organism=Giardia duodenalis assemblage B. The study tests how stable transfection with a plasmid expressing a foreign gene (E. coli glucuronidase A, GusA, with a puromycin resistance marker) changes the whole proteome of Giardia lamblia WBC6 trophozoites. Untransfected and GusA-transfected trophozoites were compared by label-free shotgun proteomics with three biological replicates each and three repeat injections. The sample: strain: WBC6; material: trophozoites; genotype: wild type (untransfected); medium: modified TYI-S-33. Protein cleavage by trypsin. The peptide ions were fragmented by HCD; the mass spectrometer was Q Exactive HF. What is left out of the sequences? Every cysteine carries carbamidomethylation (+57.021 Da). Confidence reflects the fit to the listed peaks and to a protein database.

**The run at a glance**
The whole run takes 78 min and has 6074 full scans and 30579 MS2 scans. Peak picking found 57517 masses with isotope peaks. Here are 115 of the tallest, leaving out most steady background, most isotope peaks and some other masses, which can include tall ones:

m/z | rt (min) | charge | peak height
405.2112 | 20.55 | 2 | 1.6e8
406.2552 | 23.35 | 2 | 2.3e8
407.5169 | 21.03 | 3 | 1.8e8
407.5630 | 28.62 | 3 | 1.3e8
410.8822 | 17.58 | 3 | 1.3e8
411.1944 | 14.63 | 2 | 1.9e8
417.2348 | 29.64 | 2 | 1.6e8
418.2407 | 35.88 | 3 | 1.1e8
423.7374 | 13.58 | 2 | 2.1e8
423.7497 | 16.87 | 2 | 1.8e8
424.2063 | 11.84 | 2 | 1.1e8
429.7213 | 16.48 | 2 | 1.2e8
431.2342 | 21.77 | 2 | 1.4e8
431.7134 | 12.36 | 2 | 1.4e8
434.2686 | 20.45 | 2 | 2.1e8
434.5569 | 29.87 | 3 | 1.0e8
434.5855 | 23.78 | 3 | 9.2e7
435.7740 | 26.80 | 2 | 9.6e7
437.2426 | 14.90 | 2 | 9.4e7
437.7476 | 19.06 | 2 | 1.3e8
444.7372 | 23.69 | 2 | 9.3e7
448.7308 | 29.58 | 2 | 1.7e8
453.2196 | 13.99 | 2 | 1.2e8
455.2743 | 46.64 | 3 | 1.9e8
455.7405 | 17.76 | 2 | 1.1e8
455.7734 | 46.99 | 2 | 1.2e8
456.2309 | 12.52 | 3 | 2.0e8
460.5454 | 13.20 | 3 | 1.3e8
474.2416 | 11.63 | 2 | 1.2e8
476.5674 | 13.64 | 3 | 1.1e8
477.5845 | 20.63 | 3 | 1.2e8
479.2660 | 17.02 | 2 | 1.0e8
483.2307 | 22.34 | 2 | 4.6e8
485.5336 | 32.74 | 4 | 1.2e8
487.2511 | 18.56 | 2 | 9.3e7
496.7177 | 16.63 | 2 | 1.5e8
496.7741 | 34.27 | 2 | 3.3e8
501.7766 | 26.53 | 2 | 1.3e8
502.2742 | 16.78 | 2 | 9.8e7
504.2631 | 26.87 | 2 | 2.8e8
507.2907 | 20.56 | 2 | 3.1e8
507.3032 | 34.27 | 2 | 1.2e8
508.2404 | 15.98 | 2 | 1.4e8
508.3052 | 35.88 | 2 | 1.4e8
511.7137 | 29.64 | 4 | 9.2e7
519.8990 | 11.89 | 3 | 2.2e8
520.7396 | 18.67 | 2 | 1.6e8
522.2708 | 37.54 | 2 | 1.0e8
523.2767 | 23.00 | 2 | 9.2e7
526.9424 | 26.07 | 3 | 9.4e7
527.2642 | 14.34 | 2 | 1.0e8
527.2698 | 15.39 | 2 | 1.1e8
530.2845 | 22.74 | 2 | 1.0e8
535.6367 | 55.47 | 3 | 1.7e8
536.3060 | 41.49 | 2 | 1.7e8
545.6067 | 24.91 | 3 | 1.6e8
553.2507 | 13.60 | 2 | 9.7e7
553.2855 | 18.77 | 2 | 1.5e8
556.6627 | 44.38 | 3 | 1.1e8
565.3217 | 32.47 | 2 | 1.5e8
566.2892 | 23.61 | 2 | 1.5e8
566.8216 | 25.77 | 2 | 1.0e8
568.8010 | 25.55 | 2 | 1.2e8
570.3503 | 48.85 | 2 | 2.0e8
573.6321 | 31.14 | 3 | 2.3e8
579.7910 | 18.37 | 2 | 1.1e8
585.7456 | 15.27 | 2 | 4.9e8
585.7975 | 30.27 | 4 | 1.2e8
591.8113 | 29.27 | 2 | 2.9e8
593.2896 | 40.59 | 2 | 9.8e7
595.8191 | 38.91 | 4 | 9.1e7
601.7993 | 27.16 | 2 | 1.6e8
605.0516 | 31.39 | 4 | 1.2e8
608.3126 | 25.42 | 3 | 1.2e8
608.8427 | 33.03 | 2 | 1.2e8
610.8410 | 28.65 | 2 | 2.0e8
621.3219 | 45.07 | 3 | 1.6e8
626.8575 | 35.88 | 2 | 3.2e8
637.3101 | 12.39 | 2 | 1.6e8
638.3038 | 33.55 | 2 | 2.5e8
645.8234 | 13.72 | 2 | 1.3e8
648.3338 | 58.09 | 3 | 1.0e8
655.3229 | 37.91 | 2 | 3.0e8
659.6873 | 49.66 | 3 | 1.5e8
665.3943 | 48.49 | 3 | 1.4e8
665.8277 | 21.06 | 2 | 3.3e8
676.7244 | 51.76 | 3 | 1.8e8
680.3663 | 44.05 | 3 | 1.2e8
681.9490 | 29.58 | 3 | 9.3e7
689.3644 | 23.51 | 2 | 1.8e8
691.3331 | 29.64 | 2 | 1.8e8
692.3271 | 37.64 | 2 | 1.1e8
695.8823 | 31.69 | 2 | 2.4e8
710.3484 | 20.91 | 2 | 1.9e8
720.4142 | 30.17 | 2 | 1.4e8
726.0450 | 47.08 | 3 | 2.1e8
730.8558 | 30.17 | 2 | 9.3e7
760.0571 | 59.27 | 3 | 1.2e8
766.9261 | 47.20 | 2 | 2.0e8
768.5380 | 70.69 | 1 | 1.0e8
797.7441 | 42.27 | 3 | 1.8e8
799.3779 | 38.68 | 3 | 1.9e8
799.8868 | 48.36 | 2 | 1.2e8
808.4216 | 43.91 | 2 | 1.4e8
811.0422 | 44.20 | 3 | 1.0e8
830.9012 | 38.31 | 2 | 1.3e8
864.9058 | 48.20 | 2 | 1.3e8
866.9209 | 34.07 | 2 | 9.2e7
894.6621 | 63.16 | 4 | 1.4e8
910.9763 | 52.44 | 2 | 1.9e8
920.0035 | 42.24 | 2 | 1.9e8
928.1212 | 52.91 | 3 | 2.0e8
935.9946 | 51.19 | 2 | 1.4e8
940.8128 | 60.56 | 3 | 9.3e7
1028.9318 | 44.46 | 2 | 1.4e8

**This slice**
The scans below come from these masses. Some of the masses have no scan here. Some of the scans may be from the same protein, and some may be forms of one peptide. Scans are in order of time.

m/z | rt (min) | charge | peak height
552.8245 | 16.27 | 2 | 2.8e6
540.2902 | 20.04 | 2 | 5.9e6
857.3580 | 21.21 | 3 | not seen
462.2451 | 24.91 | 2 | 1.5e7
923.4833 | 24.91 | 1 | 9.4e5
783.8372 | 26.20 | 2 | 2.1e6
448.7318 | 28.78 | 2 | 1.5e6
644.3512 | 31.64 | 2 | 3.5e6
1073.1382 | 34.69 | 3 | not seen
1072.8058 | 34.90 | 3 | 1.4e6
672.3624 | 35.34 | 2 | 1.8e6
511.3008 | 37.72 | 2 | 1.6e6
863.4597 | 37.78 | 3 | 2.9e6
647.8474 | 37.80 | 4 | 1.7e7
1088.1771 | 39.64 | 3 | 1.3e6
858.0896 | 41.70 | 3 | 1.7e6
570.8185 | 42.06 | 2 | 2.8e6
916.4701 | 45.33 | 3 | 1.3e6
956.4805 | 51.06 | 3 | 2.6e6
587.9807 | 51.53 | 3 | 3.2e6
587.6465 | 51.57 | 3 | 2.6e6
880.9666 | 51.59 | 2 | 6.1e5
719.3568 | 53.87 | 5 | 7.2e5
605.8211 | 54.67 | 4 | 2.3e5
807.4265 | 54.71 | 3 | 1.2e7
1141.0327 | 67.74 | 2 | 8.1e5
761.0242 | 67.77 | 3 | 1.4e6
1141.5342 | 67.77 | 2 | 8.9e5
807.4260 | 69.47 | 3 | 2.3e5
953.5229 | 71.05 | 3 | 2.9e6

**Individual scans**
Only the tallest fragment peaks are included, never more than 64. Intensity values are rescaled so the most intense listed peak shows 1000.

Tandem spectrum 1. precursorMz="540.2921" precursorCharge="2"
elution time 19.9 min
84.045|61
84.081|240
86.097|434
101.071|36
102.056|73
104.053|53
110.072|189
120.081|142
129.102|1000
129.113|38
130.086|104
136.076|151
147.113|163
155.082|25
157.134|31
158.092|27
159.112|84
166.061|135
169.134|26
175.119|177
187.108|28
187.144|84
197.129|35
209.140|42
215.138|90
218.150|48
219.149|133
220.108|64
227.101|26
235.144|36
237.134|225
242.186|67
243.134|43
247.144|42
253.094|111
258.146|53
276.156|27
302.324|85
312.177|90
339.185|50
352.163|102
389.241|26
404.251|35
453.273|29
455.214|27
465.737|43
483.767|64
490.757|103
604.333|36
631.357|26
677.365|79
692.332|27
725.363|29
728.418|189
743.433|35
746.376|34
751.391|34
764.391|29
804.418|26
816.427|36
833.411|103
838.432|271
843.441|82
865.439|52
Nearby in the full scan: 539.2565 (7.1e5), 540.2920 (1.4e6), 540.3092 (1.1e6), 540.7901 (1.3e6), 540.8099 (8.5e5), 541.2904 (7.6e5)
Peak identities: y1 at 147.113, y2 at 276.156, y3 at 389.241, y5 at 631.357, y6 at 728.418, y7 at 843.441, y8²⁺ at 490.757, b2 at 237.134, b3 at 352.163, b7 at 804.418, y1-H2O at 129.102, y1-NH3 at 130.086, y2-H2O at 258.146, a2 at 209.140, int(PELL) at 453.273, int(DPEL) at 455.214, immonium E-H2O at 84.045, immonium K-NH3 at 84.081, immonium L/I at 86.097, immonium E at 102.056, immonium H at 110.072
Ranking:
#1 VHDPELLEK | confident

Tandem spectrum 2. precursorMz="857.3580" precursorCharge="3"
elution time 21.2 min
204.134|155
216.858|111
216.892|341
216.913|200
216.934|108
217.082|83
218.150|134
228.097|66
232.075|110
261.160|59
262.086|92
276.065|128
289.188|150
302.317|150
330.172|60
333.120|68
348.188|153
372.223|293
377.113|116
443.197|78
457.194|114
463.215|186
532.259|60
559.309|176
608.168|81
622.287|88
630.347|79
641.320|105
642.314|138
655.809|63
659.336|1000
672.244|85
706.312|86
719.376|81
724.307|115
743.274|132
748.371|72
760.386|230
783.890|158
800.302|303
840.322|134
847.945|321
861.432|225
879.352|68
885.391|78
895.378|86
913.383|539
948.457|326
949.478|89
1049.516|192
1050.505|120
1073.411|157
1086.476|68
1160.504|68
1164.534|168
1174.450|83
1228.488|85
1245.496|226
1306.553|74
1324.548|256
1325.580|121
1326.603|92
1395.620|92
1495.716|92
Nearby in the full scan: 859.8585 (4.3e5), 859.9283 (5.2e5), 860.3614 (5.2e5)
Peak identities: y3 at 348.188, y4 at 463.215, y6 at 659.336, y6²⁺ at 330.172, y7 at 760.386, y8 at 861.432, y9 at 948.457, y10 at 1049.516, y11 at 1164.534, y12 at 1324.548, y13 at 1395.620, y16²⁺ at 885.391, b6 at 672.244, b7 at 743.274, b8 at 800.302, b9 at 913.383, b9²⁺ at 457.194, b10 at 1073.411, b11 at 1174.450, b12 at 1245.496, y6-H2O at 641.320, y6-NH3 at 642.314, y12-H2O at 1306.553, b9-H2O at 895.378, int(DT) at 217.082, int(AC) at 232.075, int(TC) at 262.086, int(CD) at 276.065, int(CTA) at 333.120, int(CDT) at 377.113
Ranking:
#1 GSHTCEAGICTACDTSTTPVDNSK isolated at M+1 | confident

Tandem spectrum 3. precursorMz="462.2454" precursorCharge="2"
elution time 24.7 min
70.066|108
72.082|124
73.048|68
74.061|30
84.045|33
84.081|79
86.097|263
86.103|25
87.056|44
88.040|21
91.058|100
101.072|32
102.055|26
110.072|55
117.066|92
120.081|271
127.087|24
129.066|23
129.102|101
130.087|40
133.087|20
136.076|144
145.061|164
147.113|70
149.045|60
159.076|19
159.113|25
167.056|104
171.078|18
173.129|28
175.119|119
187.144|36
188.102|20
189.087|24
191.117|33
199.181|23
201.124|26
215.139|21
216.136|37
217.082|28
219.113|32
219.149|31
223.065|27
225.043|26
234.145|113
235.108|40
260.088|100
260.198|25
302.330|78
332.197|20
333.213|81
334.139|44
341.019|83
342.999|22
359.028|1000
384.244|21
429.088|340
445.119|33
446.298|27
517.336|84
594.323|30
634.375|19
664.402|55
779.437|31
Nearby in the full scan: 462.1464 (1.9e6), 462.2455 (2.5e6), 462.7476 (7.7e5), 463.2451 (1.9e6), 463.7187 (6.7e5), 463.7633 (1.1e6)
Peak identities: y1 at 147.113, y2 at 234.145, y3 at 333.213, y4 at 446.298, y5 at 517.336, y6 at 664.402, y7 at 779.437, b2 at 145.061, b3 at 260.088, y1-H2O at 129.102, y1-NH3 at 130.087, y2-H2O at 216.136, y4-NH3²⁺ at 215.139, a2 at 117.066, int(FAI) at 332.197, int(DFA) at 334.139, immonium V at 72.082, immonium K-NH3 at 84.081, immonium L/I at 86.097, immonium D at 88.040, immonium F at 120.081
Ranking:
#1 SGDFAIVSK | confident

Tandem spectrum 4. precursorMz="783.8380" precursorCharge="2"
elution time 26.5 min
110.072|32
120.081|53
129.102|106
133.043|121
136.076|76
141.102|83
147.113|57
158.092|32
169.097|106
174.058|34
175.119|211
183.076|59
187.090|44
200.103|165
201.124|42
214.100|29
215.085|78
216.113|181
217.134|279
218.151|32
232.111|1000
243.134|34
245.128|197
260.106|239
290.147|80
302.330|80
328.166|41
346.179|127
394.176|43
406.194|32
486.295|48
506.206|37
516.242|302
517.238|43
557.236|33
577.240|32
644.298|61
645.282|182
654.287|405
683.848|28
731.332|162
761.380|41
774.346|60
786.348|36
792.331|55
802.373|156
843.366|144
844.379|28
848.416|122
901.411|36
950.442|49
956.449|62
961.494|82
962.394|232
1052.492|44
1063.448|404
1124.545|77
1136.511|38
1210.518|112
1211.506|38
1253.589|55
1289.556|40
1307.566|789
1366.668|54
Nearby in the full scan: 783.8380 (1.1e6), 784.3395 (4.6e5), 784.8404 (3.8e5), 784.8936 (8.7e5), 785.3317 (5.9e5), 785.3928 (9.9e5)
Peak identities: y1 at 175.119, y2 at 290.147, y4 at 516.242, y5 at 644.298, y6 at 731.332, y7 at 802.373, y8 at 962.394, y9 at 1063.448, y10 at 1210.518, y11 at 1307.566, y11²⁺ at 654.287, b2 at 260.106, y1-NH3 at 158.092, y11-H2O at 1289.556, y11-H2O²⁺ at 645.282, a1 at 133.043, a2 at 232.111, int(PF-CO) at 217.134, int(PF) at 245.128, int(PFT-H2O) at 328.166, int(PFT) at 346.179, int(PFTC) at 506.206, int(PFTCA) at 577.240, immonium F at 120.081
Ranking:
#1 CVPFTCASQPEDR | confident
Another precursor seems to contribute: VSADGTGCETCGAQIGGTAYCSK (3+), giving y1 at 147.113, y3 at 394.176, y4 at 557.236, y7 at 786.348, y8 at 843.366, y9 at 956.449

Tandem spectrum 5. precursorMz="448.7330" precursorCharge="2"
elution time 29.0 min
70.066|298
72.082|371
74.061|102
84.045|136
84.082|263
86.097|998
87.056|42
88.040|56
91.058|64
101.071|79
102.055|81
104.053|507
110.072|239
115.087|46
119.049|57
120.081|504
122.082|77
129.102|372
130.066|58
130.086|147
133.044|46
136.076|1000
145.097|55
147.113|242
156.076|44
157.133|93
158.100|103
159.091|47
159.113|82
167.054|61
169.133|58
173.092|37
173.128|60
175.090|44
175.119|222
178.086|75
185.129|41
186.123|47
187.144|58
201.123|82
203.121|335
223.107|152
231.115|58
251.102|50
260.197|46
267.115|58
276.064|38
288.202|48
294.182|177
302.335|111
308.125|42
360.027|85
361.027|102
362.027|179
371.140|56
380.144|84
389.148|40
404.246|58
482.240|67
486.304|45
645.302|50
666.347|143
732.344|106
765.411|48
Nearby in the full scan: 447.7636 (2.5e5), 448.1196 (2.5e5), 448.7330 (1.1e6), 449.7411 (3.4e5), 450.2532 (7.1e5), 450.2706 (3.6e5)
Peak identities: y1 at 147.113, y2 at 260.197, y4 at 404.246, y6 at 666.347, y7 at 765.411, b2 at 231.115, y1-H2O at 129.102, y1-NH3 at 130.086, b7-H2O at 732.344, a2 at 203.121, immonium V at 72.082, immonium K-NH3 at 84.082, immonium L/I at 86.097, immonium D at 88.040, immonium M at 104.053, immonium F at 120.081
Ranking:
#1 MVFDGSIK | confident

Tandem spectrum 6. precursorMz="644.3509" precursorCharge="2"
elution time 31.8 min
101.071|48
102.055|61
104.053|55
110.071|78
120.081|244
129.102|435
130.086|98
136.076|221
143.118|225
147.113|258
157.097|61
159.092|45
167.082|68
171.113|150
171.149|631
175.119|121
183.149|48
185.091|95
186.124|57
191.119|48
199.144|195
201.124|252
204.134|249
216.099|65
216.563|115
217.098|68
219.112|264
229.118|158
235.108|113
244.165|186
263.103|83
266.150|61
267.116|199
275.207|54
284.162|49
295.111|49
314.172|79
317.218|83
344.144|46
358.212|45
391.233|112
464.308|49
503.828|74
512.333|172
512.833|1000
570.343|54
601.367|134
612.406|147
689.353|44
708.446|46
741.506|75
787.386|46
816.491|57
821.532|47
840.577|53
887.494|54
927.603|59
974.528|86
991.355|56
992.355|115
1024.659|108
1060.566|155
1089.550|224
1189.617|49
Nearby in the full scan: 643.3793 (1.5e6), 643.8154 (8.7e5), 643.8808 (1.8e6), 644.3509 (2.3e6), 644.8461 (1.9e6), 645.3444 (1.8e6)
Peak identities: y1 at 147.113, y2 at 244.165, y3 at 391.233, y5 at 601.367, y6²⁺ at 358.212, y8 at 887.494, y9 at 974.528, y10 at 1089.550, b2 at 199.144, b3 at 314.172, y1-H2O at 129.102, y1-NH3 at 130.086, a2 at 171.149, immonium F at 120.081
Ranking:
#1 VVDSTANPIFPK | confident
Another precursor seems to contribute: VEDEWELIKK (2+), giving b2 at 229.118, y2 at 275.207, b3 at 344.144, y6 at 816.491, y8 at 1060.566, y9 at 1189.617

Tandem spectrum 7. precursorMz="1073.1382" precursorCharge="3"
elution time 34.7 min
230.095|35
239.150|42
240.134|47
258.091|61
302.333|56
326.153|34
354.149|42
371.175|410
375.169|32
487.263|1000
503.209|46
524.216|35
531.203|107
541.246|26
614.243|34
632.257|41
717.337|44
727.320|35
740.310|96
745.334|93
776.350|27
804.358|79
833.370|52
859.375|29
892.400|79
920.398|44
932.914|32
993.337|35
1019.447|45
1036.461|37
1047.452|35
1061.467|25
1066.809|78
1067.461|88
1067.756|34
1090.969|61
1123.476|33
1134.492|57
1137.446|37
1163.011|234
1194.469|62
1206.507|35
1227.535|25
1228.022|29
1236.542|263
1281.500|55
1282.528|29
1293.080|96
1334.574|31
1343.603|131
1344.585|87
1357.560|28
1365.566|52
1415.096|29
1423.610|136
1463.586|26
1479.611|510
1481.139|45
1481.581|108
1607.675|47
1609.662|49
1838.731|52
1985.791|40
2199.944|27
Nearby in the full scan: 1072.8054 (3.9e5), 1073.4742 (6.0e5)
Peak identities: y4 at 487.263, y7 at 776.350, y8 at 833.370, y9 at 920.398, y11 at 1137.446, y12 at 1194.469, y13 at 1281.500, y15 at 1479.611, y15²⁺ at 740.310, y16²⁺ at 804.358, y18²⁺ at 932.914, y20²⁺ at 1047.452, y21²⁺ at 1090.969, y22²⁺ at 1134.492, y23²⁺ at 1163.011, y24²⁺ at 1236.542, y25²⁺ at 1293.080, y26²⁺ at 1343.603, y27²⁺ at 1423.610, b2 at 258.091, b3 at 371.175, b4 at 531.203, b5 at 632.257, b6 at 745.334, b7 at 892.400, b9 at 1036.461, b10 at 1123.476, b26²⁺ at 1365.566, y17-H2O²⁺ at 859.375, y24-H2O²⁺ at 1227.535, y24-NH3²⁺ at 1228.022, y27-NH3²⁺ at 1415.096, b5-H2O at 614.243, b6-H2O at 727.320, b11-H2O at 1206.507, b12-H2O at 1334.574, a2 at 230.095, a4 at 503.209, a6 at 717.337, precursor-H2O³⁺ at 1066.809, int(LCT) at 375.169
Ranking:
#1 CPLCTLFGSSTQEQKPTSGGCSGSSDPSQR isolated at M+1 | confident

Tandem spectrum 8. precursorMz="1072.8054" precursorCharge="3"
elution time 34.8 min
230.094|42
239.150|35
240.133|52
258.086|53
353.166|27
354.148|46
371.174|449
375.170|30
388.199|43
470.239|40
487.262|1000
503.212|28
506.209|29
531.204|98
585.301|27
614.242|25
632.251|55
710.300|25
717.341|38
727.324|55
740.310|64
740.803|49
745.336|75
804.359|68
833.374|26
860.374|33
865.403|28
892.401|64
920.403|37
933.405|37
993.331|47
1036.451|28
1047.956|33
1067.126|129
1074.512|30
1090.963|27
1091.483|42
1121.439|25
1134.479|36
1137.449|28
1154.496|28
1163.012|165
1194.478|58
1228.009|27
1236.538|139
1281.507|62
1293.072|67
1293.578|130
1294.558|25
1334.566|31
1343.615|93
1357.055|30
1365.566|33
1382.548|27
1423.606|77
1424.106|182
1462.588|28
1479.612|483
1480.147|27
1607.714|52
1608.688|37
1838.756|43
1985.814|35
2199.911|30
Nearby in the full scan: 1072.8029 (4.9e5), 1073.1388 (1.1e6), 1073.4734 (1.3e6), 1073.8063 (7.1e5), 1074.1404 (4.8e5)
Peak identities: y4 at 487.262, y8 at 833.374, y9 at 920.403, y11 at 1137.449, y12 at 1194.478, y13 at 1281.507, y14 at 1382.548, y15 at 1479.612, y15²⁺ at 740.310, y16 at 1607.714, y16²⁺ at 804.359, y21²⁺ at 1090.963, y22²⁺ at 1134.479, y23²⁺ at 1163.012, y24²⁺ at 1236.538, y25²⁺ at 1293.072, y26²⁺ at 1343.615, y27²⁺ at 1423.606, y28²⁺ at 1480.147, b2 at 258.086, b3 at 371.174, b4 at 531.204, b5 at 632.251, b6 at 745.336, b7 at 892.401, b9 at 1036.451, b26²⁺ at 1365.566, y4-NH3 at 470.239, y15-NH3 at 1462.588, y23-NH3²⁺ at 1154.496, y24-NH3²⁺ at 1228.009, b3-H2O at 353.166, b5-H2O at 614.242, b6-H2O at 727.324, b12-H2O at 1334.566, b26-NH3²⁺ at 1357.055, a2 at 230.094, a4 at 503.212, a6 at 717.341, precursor-NH3³⁺ at 1067.126, precursor²⁺ at 1608.688, int(LCT) at 375.170, int(PLCTL) at 585.301, y25²⁺ M+1 at 1293.578, y27²⁺ M+1 at 1424.106
Ranking:
#1 CPLCTLFGSSTQEQKPTSGGCSGSSDPSQR | confident

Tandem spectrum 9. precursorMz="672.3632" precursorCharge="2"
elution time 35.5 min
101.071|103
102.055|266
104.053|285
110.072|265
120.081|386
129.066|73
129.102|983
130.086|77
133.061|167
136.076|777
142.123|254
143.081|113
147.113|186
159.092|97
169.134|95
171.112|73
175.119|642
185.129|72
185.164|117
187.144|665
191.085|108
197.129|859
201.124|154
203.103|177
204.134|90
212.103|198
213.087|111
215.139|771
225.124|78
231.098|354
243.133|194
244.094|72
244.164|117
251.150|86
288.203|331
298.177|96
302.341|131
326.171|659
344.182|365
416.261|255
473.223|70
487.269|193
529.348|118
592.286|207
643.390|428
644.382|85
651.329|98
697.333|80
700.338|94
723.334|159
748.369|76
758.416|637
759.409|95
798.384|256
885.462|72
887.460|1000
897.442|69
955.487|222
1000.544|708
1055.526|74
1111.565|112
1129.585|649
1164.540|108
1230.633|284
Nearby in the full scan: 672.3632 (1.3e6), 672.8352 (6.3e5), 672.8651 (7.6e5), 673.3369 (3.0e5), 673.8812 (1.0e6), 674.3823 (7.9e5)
Peak identities: y1 at 175.119, y2 at 288.203, y3 at 416.261, y4 at 529.348, y5 at 643.390, y6 at 758.416, y7 at 887.460, y8 at 1000.544, y9 at 1129.585, y10 at 1230.633, b2 at 215.139, b3 at 344.182, y9-H2O at 1111.565, b2-H2O at 197.129, b3-H2O at 326.171, a2 at 187.144, int(TE-CO) at 203.103, int(TE-H2O) at 213.087, int(EL-H2O) at 225.124, int(TE) at 231.098, int(EL) at 243.133, int(TELE) at 473.223, immonium Q at 101.071, immonium E at 102.055
Ranking:
#1 ITELEDNLQLR | confident

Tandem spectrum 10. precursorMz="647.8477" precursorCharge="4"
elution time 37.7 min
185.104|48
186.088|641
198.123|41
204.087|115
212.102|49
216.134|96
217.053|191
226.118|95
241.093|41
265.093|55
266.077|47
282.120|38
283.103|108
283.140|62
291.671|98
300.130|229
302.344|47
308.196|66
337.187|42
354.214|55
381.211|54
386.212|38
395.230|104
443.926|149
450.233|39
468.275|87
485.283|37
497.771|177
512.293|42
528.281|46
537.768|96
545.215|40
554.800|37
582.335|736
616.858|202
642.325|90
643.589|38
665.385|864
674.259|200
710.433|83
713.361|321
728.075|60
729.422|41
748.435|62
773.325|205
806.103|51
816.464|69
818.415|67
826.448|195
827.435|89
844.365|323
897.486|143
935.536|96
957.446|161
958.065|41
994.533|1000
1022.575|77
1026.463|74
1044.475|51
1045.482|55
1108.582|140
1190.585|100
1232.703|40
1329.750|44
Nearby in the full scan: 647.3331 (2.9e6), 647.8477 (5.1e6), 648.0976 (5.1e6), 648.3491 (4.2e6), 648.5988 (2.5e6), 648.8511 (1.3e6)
Peak identities: y3 at 386.212, y4 at 485.283, y5 at 582.335, y5²⁺ at 291.671, y6 at 710.433, y8 at 935.536, y8²⁺ at 468.275, y9 at 1022.575, y11 at 1232.703, y11²⁺ at 616.858, y12 at 1329.750, y12²⁺ at 665.385, y12³⁺ at 443.926, y13²⁺ at 729.422, y15²⁺ at 816.464, y18²⁺ at 958.065, b4 at 545.215, b5 at 674.259, b6 at 773.325, b7 at 844.365, b8 at 957.446, b9 at 1044.475, b9-H2O at 1026.463, b15-H2O²⁺ at 818.415, precursor-NH3⁴⁺ at 643.589, int(PQ-CO) at 198.123, int(NP) at 212.102, int(SK) at 216.134, int(PQ) at 226.118, int(PPI) at 308.196, int(PQK) at 354.214, int(PPIS) at 395.230, b9 M+1 at 1045.482
Ranking:
#1 [+42.0106]-MFSHEVALSSKPPISPQKPVNPR | confident

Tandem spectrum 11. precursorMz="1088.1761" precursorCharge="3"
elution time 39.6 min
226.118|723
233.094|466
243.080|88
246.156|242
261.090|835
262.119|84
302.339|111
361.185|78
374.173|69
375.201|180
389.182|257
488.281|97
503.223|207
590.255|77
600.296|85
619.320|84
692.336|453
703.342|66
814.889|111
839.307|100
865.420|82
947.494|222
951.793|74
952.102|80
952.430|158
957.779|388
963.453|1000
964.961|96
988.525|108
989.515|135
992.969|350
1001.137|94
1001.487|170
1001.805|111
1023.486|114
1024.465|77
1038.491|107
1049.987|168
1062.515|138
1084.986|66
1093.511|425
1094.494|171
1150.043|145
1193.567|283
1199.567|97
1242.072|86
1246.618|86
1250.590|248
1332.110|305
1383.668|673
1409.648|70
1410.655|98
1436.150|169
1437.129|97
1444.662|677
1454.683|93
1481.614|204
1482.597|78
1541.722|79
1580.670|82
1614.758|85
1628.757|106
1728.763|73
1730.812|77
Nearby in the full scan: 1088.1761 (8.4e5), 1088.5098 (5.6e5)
Peak identities: y2 at 246.156, y3 at 375.201, y4 at 488.281, y5 at 619.320, y8 at 947.494, y9 at 1062.515, y10 at 1199.567, y10²⁺ at 600.296, y12 at 1383.668, y12²⁺ at 692.336, y13 at 1454.683, y14 at 1541.722, y15 at 1628.757, y15²⁺ at 814.889, y16²⁺ at 865.420, y19²⁺ at 992.969, y20²⁺ at 1049.987, y21²⁺ at 1093.511, y22²⁺ at 1150.043, y23²⁺ at 1193.567, y24²⁺ at 1250.590, y25²⁺ at 1332.110, y27²⁺ at 1444.662, y27³⁺ at 963.453, b2 at 261.090, b3 at 374.173, y21-NH3²⁺ at 1084.986, y24-NH3²⁺ at 1242.072, y27-NH3²⁺ at 1436.150, b2-H2O at 243.080, a2 at 233.094, int(PQ) at 226.118, int(PQY) at 389.182, int(PQYN) at 503.223, int(PQYNS) at 590.255, int(PQYNSL) at 703.342
Ranking:
#1 EMIPQYNSLSNGPTTSSAPSHDSQLMIEAR isolated at M+1 | confident

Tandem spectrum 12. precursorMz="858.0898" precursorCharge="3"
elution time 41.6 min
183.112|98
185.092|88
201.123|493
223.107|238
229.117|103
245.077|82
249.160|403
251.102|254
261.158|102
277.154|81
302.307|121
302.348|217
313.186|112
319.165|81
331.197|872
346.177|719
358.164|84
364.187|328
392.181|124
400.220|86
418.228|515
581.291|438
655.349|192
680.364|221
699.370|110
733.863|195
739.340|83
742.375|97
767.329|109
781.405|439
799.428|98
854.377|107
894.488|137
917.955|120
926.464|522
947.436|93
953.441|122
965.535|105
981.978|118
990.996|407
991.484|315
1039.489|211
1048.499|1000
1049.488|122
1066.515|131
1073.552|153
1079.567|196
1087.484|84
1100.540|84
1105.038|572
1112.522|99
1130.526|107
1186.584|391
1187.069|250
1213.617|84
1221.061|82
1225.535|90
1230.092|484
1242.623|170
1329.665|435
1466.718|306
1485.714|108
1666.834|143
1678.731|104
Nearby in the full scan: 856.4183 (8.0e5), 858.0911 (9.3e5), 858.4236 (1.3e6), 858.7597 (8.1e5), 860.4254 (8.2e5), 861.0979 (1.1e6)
Peak identities: y3 at 331.197, y4 at 418.228, y5 at 581.291, y6 at 680.364, y7 at 781.405, y8 at 894.488, y9 at 965.535, y10 at 1079.567, y11 at 1242.623, y12 at 1329.665, y13 at 1466.718, y13²⁺ at 733.863, y15 at 1666.834, y17²⁺ at 926.464, y18²⁺ at 990.996, y19²⁺ at 1048.499, y20²⁺ at 1105.038, y21²⁺ at 1186.584, y22²⁺ at 1230.092, b2 at 201.123, b3 at 364.187, y3-H2O at 313.186, y4-H2O at 400.220, y17-NH3²⁺ at 917.955, y18-H2O²⁺ at 981.978, y19-H2O²⁺ at 1039.489, y22-H2O²⁺ at 1221.061, b2-H2O at 183.112, b3-H2O at 346.177, b20-H2O²⁺ at 1112.522, int(SP) at 185.092, int(SY-CO) at 223.107, int(LD) at 229.117, int(DE) at 245.077, int(YL-CO) at 249.160, int(SY) at 251.102, int(YL) at 277.154, int(YLD) at 392.181
Ranking:
#1 ISYLDEGQSLHSYNALTVYSPSK | confident

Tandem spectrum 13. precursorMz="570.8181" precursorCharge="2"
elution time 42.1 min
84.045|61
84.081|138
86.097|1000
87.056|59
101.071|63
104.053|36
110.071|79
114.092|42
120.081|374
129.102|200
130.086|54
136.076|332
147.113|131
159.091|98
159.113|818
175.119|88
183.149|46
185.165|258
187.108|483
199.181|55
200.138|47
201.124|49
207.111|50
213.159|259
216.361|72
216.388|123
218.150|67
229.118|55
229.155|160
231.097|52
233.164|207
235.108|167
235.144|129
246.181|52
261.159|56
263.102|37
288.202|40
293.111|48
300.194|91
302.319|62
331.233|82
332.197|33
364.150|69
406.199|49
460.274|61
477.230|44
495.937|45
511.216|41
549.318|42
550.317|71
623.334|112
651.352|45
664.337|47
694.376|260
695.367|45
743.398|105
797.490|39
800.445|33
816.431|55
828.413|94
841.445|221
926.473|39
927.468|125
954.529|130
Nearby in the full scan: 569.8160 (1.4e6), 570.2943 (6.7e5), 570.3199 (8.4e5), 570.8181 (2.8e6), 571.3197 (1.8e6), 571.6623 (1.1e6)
Peak identities: y1 at 147.113, y2 at 218.150, y3 at 331.233, y4 at 460.274, y5 at 623.334, y6 at 694.376, y7 at 841.445, y8 at 954.529, b2 at 187.108, b3 at 300.194, y1-H2O at 129.102, y1-NH3 at 130.086, y2-H2O at 200.138, y2-NH3 at 201.124, a2 at 159.113, int(VL-CO) at 185.165, int(AY-CO) at 207.111, int(VL) at 213.159, int(LF-CO) at 233.164, int(AY) at 235.108, int(LF) at 261.159, int(YE) at 293.111, int(LFA) at 332.197, int(AYE) at 364.150, int(YEL) at 406.199, int(AYEL) at 477.230, int(FAYE) at 511.216, immonium E-H2O at 84.045, immonium K-NH3 at 84.081, immonium L/I at 86.097, immonium F at 120.081, immonium Y at 136.076
Ranking:
#1 SVLFAYELAK | confident

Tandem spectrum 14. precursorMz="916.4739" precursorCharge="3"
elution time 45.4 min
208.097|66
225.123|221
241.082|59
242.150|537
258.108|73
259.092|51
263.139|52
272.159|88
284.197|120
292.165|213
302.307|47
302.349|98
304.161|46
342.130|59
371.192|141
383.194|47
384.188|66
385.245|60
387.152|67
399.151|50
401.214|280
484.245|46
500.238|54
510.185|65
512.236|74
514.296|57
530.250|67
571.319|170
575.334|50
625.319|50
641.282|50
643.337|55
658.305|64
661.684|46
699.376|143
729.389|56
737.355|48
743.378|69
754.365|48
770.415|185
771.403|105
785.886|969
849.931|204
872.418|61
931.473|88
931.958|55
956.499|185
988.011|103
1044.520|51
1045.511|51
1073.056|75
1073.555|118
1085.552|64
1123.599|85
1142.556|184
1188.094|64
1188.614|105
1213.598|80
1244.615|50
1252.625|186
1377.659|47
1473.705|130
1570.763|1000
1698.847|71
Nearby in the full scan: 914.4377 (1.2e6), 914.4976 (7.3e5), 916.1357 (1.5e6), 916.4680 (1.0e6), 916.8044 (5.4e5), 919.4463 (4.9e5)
Peak identities: nothing assigned
Ranking: not identified

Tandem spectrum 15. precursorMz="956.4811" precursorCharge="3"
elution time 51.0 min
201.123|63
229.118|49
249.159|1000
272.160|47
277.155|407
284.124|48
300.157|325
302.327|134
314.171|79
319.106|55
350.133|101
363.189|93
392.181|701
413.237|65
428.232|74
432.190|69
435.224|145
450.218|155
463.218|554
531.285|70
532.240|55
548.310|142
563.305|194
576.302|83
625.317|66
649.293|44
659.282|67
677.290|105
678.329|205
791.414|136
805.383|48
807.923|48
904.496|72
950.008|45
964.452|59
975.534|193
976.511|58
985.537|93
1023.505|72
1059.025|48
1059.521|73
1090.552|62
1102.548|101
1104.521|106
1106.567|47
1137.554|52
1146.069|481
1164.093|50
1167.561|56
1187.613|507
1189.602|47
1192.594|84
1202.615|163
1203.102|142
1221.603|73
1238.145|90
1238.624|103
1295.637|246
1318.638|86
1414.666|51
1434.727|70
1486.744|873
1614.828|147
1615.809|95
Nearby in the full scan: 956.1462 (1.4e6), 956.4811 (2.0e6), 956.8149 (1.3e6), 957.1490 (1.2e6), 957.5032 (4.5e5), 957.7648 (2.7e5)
Peak identities: y3 at 363.189, y4 at 450.218, y5 at 563.305, y6 at 678.329, y7 at 791.414, y8 at 904.496, y9 at 975.534, y10 at 1090.552, y11 at 1187.613, y14 at 1486.744, y15 at 1614.828, y15²⁺ at 807.923, y19²⁺ at 1023.505, y20²⁺ at 1059.025, y21²⁺ at 1102.548, y22²⁺ at 1146.069, y23²⁺ at 1202.615, y25²⁺ at 1295.637, b2 at 277.155, b3 at 392.181, b4 at 463.218, b5 at 576.302, y22-NH3²⁺ at 1137.554, a2 at 249.159, a4 at 435.224, a5 at 548.310, int(IS) at 201.123, int(LD) at 229.118, int(AIS) at 272.160, int(PDA) at 284.124, int(LDA) at 300.157, int(SAC) at 319.106, int(LDAI) at 413.237, int(KPAM) at 428.232, int(CTGL) at 432.190, int(PDALID) at 625.317, y20²⁺ M+1 at 1059.521
Ranking:
#1 YLDAISSACTGLKPAMPDALIDLSSEK isolated at M+1 | confident

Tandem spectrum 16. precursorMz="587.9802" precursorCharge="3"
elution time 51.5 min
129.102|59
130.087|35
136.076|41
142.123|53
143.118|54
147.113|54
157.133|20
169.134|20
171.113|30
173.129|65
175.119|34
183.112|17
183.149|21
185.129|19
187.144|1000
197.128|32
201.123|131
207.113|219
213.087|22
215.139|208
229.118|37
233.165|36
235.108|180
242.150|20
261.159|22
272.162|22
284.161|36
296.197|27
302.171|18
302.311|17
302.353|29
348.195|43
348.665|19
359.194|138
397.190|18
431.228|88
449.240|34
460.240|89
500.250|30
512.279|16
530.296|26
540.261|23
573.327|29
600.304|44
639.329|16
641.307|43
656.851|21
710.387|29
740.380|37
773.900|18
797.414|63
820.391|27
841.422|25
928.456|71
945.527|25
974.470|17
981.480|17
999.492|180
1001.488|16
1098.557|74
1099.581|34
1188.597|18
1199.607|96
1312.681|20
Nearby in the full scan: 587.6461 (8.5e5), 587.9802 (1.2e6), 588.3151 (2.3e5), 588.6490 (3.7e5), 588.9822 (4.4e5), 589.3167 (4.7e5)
Peak identities: y1 at 147.113, y3 at 359.194, y4 at 460.240, y5 at 573.327, y6 at 710.387, y7 at 797.414, y8 at 928.456, y9 at 999.492, y9²⁺ at 500.250, y10 at 1098.557, y11 at 1199.607, y11²⁺ at 600.304, y12 at 1312.681, y12²⁺ at 656.851, y14²⁺ at 773.900, b2 at 215.139, b3 at 302.171, b4 at 449.240, b11 at 1188.597, y1-H2O at 129.102, y1-NH3 at 130.087, y9-H2O at 981.480, b2-H2O at 197.128, b3-H2O at 284.161, b4-H2O at 431.228, a2 at 187.144, int(VA-CO) at 143.118, int(VA) at 171.113, int(IS-CO) at 173.129, int(IS-H2O) at 183.112, int(IS) at 201.123, int(SF-CO) at 207.113, int(PD) at 213.087, int(FL-CO) at 233.165, int(SF) at 235.108, int(FL) at 261.159, int(TVA) at 272.162, int(ISF) at 348.195
Ranking:
#1 TISFLTVAMSHITPDK isolated at M+1 | confident

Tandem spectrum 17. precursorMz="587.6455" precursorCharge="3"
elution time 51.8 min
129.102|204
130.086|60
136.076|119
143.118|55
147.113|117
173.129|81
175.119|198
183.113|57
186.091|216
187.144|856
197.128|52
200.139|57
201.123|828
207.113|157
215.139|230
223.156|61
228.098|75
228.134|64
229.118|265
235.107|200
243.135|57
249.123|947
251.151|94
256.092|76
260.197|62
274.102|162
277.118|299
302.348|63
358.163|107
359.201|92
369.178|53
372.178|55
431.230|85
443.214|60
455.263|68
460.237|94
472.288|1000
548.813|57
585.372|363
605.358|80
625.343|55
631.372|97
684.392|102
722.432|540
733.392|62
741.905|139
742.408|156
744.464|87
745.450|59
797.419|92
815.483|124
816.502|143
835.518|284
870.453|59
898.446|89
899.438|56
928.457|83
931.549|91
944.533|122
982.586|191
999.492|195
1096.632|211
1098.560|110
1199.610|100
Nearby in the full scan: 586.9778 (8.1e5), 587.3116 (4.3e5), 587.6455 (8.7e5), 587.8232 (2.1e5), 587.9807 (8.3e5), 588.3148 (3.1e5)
Peak identities: y1 at 147.113, y4 at 460.237, y7 at 797.419, y8 at 928.457, y9 at 999.492, y10 at 1098.560, y11 at 1199.610, b2 at 215.139, y1-H2O at 129.102, y1-NH3 at 130.086, y4-NH3 at 443.214, b2-H2O at 197.128, b4-H2O at 431.230, a2 at 187.144
Ranking:
#1 TISFLTVAMSHITPDK | confident

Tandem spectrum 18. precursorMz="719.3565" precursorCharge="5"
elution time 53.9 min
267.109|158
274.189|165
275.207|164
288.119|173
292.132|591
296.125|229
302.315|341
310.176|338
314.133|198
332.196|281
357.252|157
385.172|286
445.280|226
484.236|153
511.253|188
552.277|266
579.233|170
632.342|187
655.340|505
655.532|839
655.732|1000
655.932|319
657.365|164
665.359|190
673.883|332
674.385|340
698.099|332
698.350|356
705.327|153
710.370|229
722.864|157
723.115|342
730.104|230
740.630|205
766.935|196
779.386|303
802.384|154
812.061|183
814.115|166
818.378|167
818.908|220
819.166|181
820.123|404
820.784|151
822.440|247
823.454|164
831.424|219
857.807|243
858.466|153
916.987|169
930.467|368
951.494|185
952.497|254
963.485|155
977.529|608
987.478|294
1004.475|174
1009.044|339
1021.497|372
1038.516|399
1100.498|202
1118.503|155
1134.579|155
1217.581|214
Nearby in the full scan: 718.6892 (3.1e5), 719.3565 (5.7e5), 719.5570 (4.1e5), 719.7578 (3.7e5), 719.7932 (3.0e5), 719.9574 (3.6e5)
Peak identities: nothing assigned
Ranking: no confident match

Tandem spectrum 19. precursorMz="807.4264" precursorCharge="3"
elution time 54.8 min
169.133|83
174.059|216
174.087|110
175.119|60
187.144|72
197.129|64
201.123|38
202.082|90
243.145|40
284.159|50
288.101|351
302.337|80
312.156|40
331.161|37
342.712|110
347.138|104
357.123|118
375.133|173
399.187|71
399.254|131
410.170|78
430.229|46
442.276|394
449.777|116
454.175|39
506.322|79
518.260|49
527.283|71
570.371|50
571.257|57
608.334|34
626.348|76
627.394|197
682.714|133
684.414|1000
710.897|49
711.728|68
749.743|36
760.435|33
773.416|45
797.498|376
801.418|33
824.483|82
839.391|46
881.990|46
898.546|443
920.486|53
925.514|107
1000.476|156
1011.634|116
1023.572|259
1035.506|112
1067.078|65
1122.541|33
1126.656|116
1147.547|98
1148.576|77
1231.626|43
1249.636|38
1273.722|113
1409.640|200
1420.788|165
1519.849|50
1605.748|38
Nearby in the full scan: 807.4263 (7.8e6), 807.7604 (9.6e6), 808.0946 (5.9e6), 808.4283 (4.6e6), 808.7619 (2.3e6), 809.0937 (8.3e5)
Peak identities: y1 at 175.119, y4 at 442.276, y5 at 570.371, y6 at 627.394, y7 at 684.414, y7²⁺ at 342.712, y8 at 797.498, y8²⁺ at 399.254, y9 at 898.546, y9²⁺ at 449.777, y10 at 1011.634, y10²⁺ at 506.322, y11 at 1126.656, y12 at 1273.722, y13 at 1420.788, y13²⁺ at 710.897, y14 at 1519.849, y14²⁺ at 760.435, y15²⁺ at 824.483, y16²⁺ at 881.990, y17²⁺ at 925.514, y19²⁺ at 1023.572, y19³⁺ at 682.714, y20²⁺ at 1067.078, y20³⁺ at 711.728, y21³⁺ at 749.743, b1 at 174.059, b2 at 288.101, b3 at 375.133, b5 at 571.257, b9 at 1000.476, b10 at 1147.547, b12 at 1409.640, b3-H2O at 357.123, b4-H2O at 454.175, b14-H2O at 1605.748, a3 at 347.138, precursor-H2O³⁺ at 801.418, int(PV-CO) at 169.133, int(NS-CO) at 174.087, int(PV) at 197.129, int(NS) at 202.082, int(GGK) at 243.145, int(SPV) at 284.159, int(SDK) at 331.161, int(PVSD) at 399.187, int(FFD) at 410.170, int(VSDK) at 430.229, int(PVSDK) at 527.283, int(PVSDKV) at 626.348
Ranking:
#1 [+42.0106]-MNSPVSDKVFFDITIGGKPLGR | confident

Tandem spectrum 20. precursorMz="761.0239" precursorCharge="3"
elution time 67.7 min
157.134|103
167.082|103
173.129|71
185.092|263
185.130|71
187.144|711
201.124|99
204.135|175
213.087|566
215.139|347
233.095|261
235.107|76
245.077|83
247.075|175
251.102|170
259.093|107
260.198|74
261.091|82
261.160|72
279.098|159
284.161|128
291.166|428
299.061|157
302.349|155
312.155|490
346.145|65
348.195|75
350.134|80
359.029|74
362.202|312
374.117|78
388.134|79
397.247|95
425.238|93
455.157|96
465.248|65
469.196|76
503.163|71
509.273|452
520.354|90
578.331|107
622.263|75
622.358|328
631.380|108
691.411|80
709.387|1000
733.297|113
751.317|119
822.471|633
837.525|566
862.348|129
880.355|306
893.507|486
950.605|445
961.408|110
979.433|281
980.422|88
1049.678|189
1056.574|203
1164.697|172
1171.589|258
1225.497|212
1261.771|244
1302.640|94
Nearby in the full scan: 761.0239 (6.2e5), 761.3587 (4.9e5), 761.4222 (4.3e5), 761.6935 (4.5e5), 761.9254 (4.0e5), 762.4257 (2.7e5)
Peak identities: y2 at 204.135, y3 at 291.166, y4 at 362.202, y5 at 509.273, y6 at 622.358, y7 at 709.387, y8 at 822.471, y9 at 893.507, y10 at 1056.574, y11 at 1171.589, y12 at 1302.640, b2 at 215.139, b5 at 622.263, b6 at 751.317, b7 at 880.355, b8 at 979.433, b10 at 1225.497, b6-H2O at 733.297, b7-H2O at 862.348, b8-H2O at 961.408, a2 at 187.144, int(AI-CO) at 157.134, int(IS-CO) at 173.129, int(AI) at 185.130, int(IS) at 201.124, int(YA) at 235.107, int(DE) at 245.077, int(MD) at 247.075, int(YD-CO) at 251.102, int(EE) at 259.093, int(LF) at 261.160, int(YD) at 279.098, int(VMD) at 346.145, int(YAI) at 348.195, int(DYA) at 350.134, int(DEE) at 374.117, int(EEE) at 388.134, int(DEEE) at 503.163
Ranking:
#1 TLYDEEEVMDYAISLFASGK | confident

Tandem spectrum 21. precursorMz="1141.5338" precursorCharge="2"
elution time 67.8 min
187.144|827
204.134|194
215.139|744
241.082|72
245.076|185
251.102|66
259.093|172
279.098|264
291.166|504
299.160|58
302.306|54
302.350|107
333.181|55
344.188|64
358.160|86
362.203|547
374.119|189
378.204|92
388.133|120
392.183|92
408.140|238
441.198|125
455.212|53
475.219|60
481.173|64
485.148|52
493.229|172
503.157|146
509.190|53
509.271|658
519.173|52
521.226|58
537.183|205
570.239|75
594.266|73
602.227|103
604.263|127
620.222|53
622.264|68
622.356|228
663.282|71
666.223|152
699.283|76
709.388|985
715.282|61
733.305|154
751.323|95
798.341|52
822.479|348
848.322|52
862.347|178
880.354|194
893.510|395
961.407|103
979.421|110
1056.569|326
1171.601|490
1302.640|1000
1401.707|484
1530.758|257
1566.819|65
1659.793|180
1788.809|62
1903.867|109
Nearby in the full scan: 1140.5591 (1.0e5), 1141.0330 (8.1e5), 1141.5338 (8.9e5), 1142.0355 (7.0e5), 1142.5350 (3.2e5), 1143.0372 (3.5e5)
Peak identities: y2 at 204.134, y3 at 291.166, y4 at 362.203, y5 at 509.271, y6 at 622.356, y7 at 709.388, y8 at 822.479, y9 at 893.510, y10 at 1056.569, y11 at 1171.601, y12 at 1302.640, y13 at 1401.707, y14 at 1530.758, y15 at 1659.793, y17 at 1903.867, b2 at 215.139, b3 at 378.204, b4 at 493.229, b7 at 880.354, b8 at 979.421, b4-H2O at 475.219, b5-H2O at 604.263, b6-H2O at 733.305, b7-H2O at 862.347, b8-H2O at 961.407, a2 at 187.144, int(EE-H2O) at 241.082, int(DE) at 245.076, int(YD-CO) at 251.102, int(EE) at 259.093, int(YD) at 279.098, int(EEV) at 358.160, int(DEE) at 374.119, int(EEE) at 388.133, int(LYD) at 392.183, int(YDE) at 408.140, int(MDYA) at 481.173, int(LYDE) at 521.226, int(YDEE) at 537.183
Ranking:
#1 TLYDEEEVMDYAISLFASGK isolated at M+1 | confident

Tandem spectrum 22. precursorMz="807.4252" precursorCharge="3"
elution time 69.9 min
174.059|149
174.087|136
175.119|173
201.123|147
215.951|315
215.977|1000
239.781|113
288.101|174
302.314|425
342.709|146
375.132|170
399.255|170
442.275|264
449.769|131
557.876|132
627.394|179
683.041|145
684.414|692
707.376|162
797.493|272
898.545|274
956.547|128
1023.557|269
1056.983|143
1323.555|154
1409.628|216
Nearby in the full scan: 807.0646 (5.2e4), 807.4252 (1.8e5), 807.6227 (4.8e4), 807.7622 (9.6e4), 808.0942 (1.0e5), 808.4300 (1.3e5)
The same precursor as scan 19, but 15 min later. Shared peaks include scan 19's y6, y7, y7²⁺, y8, y8²⁺, y9, y9²⁺ and y19²⁺.
Peak identities: y1 at 175.119, y4 at 442.275, y6 at 627.394, y7 at 684.414, y7²⁺ at 342.709, y8 at 797.493, y8²⁺ at 399.255, y9 at 898.545, y9²⁺ at 449.769, y19²⁺ at 1023.557, b1 at 174.059, b2 at 288.101, b3 at 375.132, b12 at 1409.628
Ranking:
#1 [+42.0106]-MNSPVSDKVFFDITIGGKPLGR | fairly confident

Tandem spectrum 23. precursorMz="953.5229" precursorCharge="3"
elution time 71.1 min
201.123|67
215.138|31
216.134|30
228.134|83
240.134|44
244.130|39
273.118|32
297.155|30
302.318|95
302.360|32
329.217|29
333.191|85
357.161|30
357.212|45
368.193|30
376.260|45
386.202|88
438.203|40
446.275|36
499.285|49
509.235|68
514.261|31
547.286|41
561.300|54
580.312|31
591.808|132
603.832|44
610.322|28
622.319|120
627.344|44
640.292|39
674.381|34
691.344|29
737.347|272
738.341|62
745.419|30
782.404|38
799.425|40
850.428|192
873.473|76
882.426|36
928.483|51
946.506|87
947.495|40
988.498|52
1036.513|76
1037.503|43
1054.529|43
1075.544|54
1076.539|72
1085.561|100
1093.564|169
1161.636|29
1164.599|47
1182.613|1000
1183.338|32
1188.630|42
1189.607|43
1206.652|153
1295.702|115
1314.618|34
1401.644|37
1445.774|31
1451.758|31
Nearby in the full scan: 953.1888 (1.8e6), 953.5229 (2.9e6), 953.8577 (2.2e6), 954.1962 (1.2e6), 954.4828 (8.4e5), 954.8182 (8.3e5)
Peak identities: y2 at 333.191, y3 at 446.275, y4 at 561.300, y5 at 674.381, y6 at 745.419, y7 at 873.473, y8 at 988.498, y9 at 1085.561, y10 at 1182.613, y10²⁺ at 591.808, y11 at 1295.702, b2 at 228.134, b4 at 386.202, b5 at 499.285, b6 at 627.344, b8 at 799.425, b9 at 946.506, b10 at 1093.564, b11 at 1206.652, y10-H2O at 1164.599, b3-H2O at 297.155, b4-H2O at 368.193, b6-NH3 at 610.322, b8-NH3 at 782.404, b9-H2O at 928.483, b10-H2O at 1075.544, b10-NH3 at 1076.539, b11-H2O at 1188.630, b11-NH3 at 1189.607, b14-H2O at 1445.774, int(LS) at 201.123, int(SGV) at 244.130, int(NSA) at 273.118, int(LSGV) at 357.212, int(PPDQA) at 509.235, int(PPDQAI) at 622.319, int(PDQAID) at 640.292
Ranking:
#1 INSALQTAFFLLSGVLPPDQAIDIWK isolated at M+1 | confident

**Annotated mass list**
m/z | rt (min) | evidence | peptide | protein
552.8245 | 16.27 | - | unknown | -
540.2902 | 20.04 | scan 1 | VHDPELLEK | -
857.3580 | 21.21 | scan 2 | GSHTCEAGICTACDTSTTPVDNSK isolated at M+1 | -
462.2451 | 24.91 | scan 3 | SGDFAIVSK | -
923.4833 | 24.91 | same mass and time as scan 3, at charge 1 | SGDFAIVSK | -
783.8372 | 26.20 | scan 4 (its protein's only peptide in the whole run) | CVPFTCASQPEDR | Tenascin (A0A132NX96) (rests on one peptide)
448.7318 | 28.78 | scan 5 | MVFDGSIK | -
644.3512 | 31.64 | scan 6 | VVDSTANPIFPK | -
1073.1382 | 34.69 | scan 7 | CPLCTLFGSSTQEQKPTSGGCSGSSDPSQR isolated at M+1 | -
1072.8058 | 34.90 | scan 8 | CPLCTLFGSSTQEQKPTSGGCSGSSDPSQR | -
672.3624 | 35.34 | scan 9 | ITELEDNLQLR | -
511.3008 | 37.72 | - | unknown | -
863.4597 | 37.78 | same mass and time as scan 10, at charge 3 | [+42.0106]-MFSHEVALSSKPPISPQKPVNPR | -
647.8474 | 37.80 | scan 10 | [+42.0106]-MFSHEVALSSKPPISPQKPVNPR | -
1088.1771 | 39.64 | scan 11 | EMIPQYNSLSNGPTTSSAPSHDSQLMIEAR isolated at M+1 | -
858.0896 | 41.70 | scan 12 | ISYLDEGQSLHSYNALTVYSPSK | -
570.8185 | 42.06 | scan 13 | SVLFAYELAK | -
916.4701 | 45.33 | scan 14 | unknown | -
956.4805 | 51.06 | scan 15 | YLDAISSACTGLKPAMPDALIDLSSEK isolated at M+1 | -
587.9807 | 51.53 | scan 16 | TISFLTVAMSHITPDK isolated at M+1 | -
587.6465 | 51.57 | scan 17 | TISFLTVAMSHITPDK | -
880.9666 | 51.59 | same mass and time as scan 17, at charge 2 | TISFLTVAMSHITPDK | -
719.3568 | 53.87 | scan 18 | unknown | -
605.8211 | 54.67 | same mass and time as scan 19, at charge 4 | [+42.0106]-MNSPVSDKVFFDITIGGKPLGR | -
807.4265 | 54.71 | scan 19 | [+42.0106]-MNSPVSDKVFFDITIGGKPLGR | -
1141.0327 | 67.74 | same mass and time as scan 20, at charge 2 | TLYDEEEVMDYAISLFASGK | -
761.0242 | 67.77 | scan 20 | TLYDEEEVMDYAISLFASGK | -
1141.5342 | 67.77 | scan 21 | TLYDEEEVMDYAISLFASGK isolated at M+1 | -
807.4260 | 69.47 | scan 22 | [+42.0106]-MNSPVSDKVFFDITIGGKPLGR | -
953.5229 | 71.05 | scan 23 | INSALQTAFFLLSGVLPPDQAIDIWK isolated at M+1 | -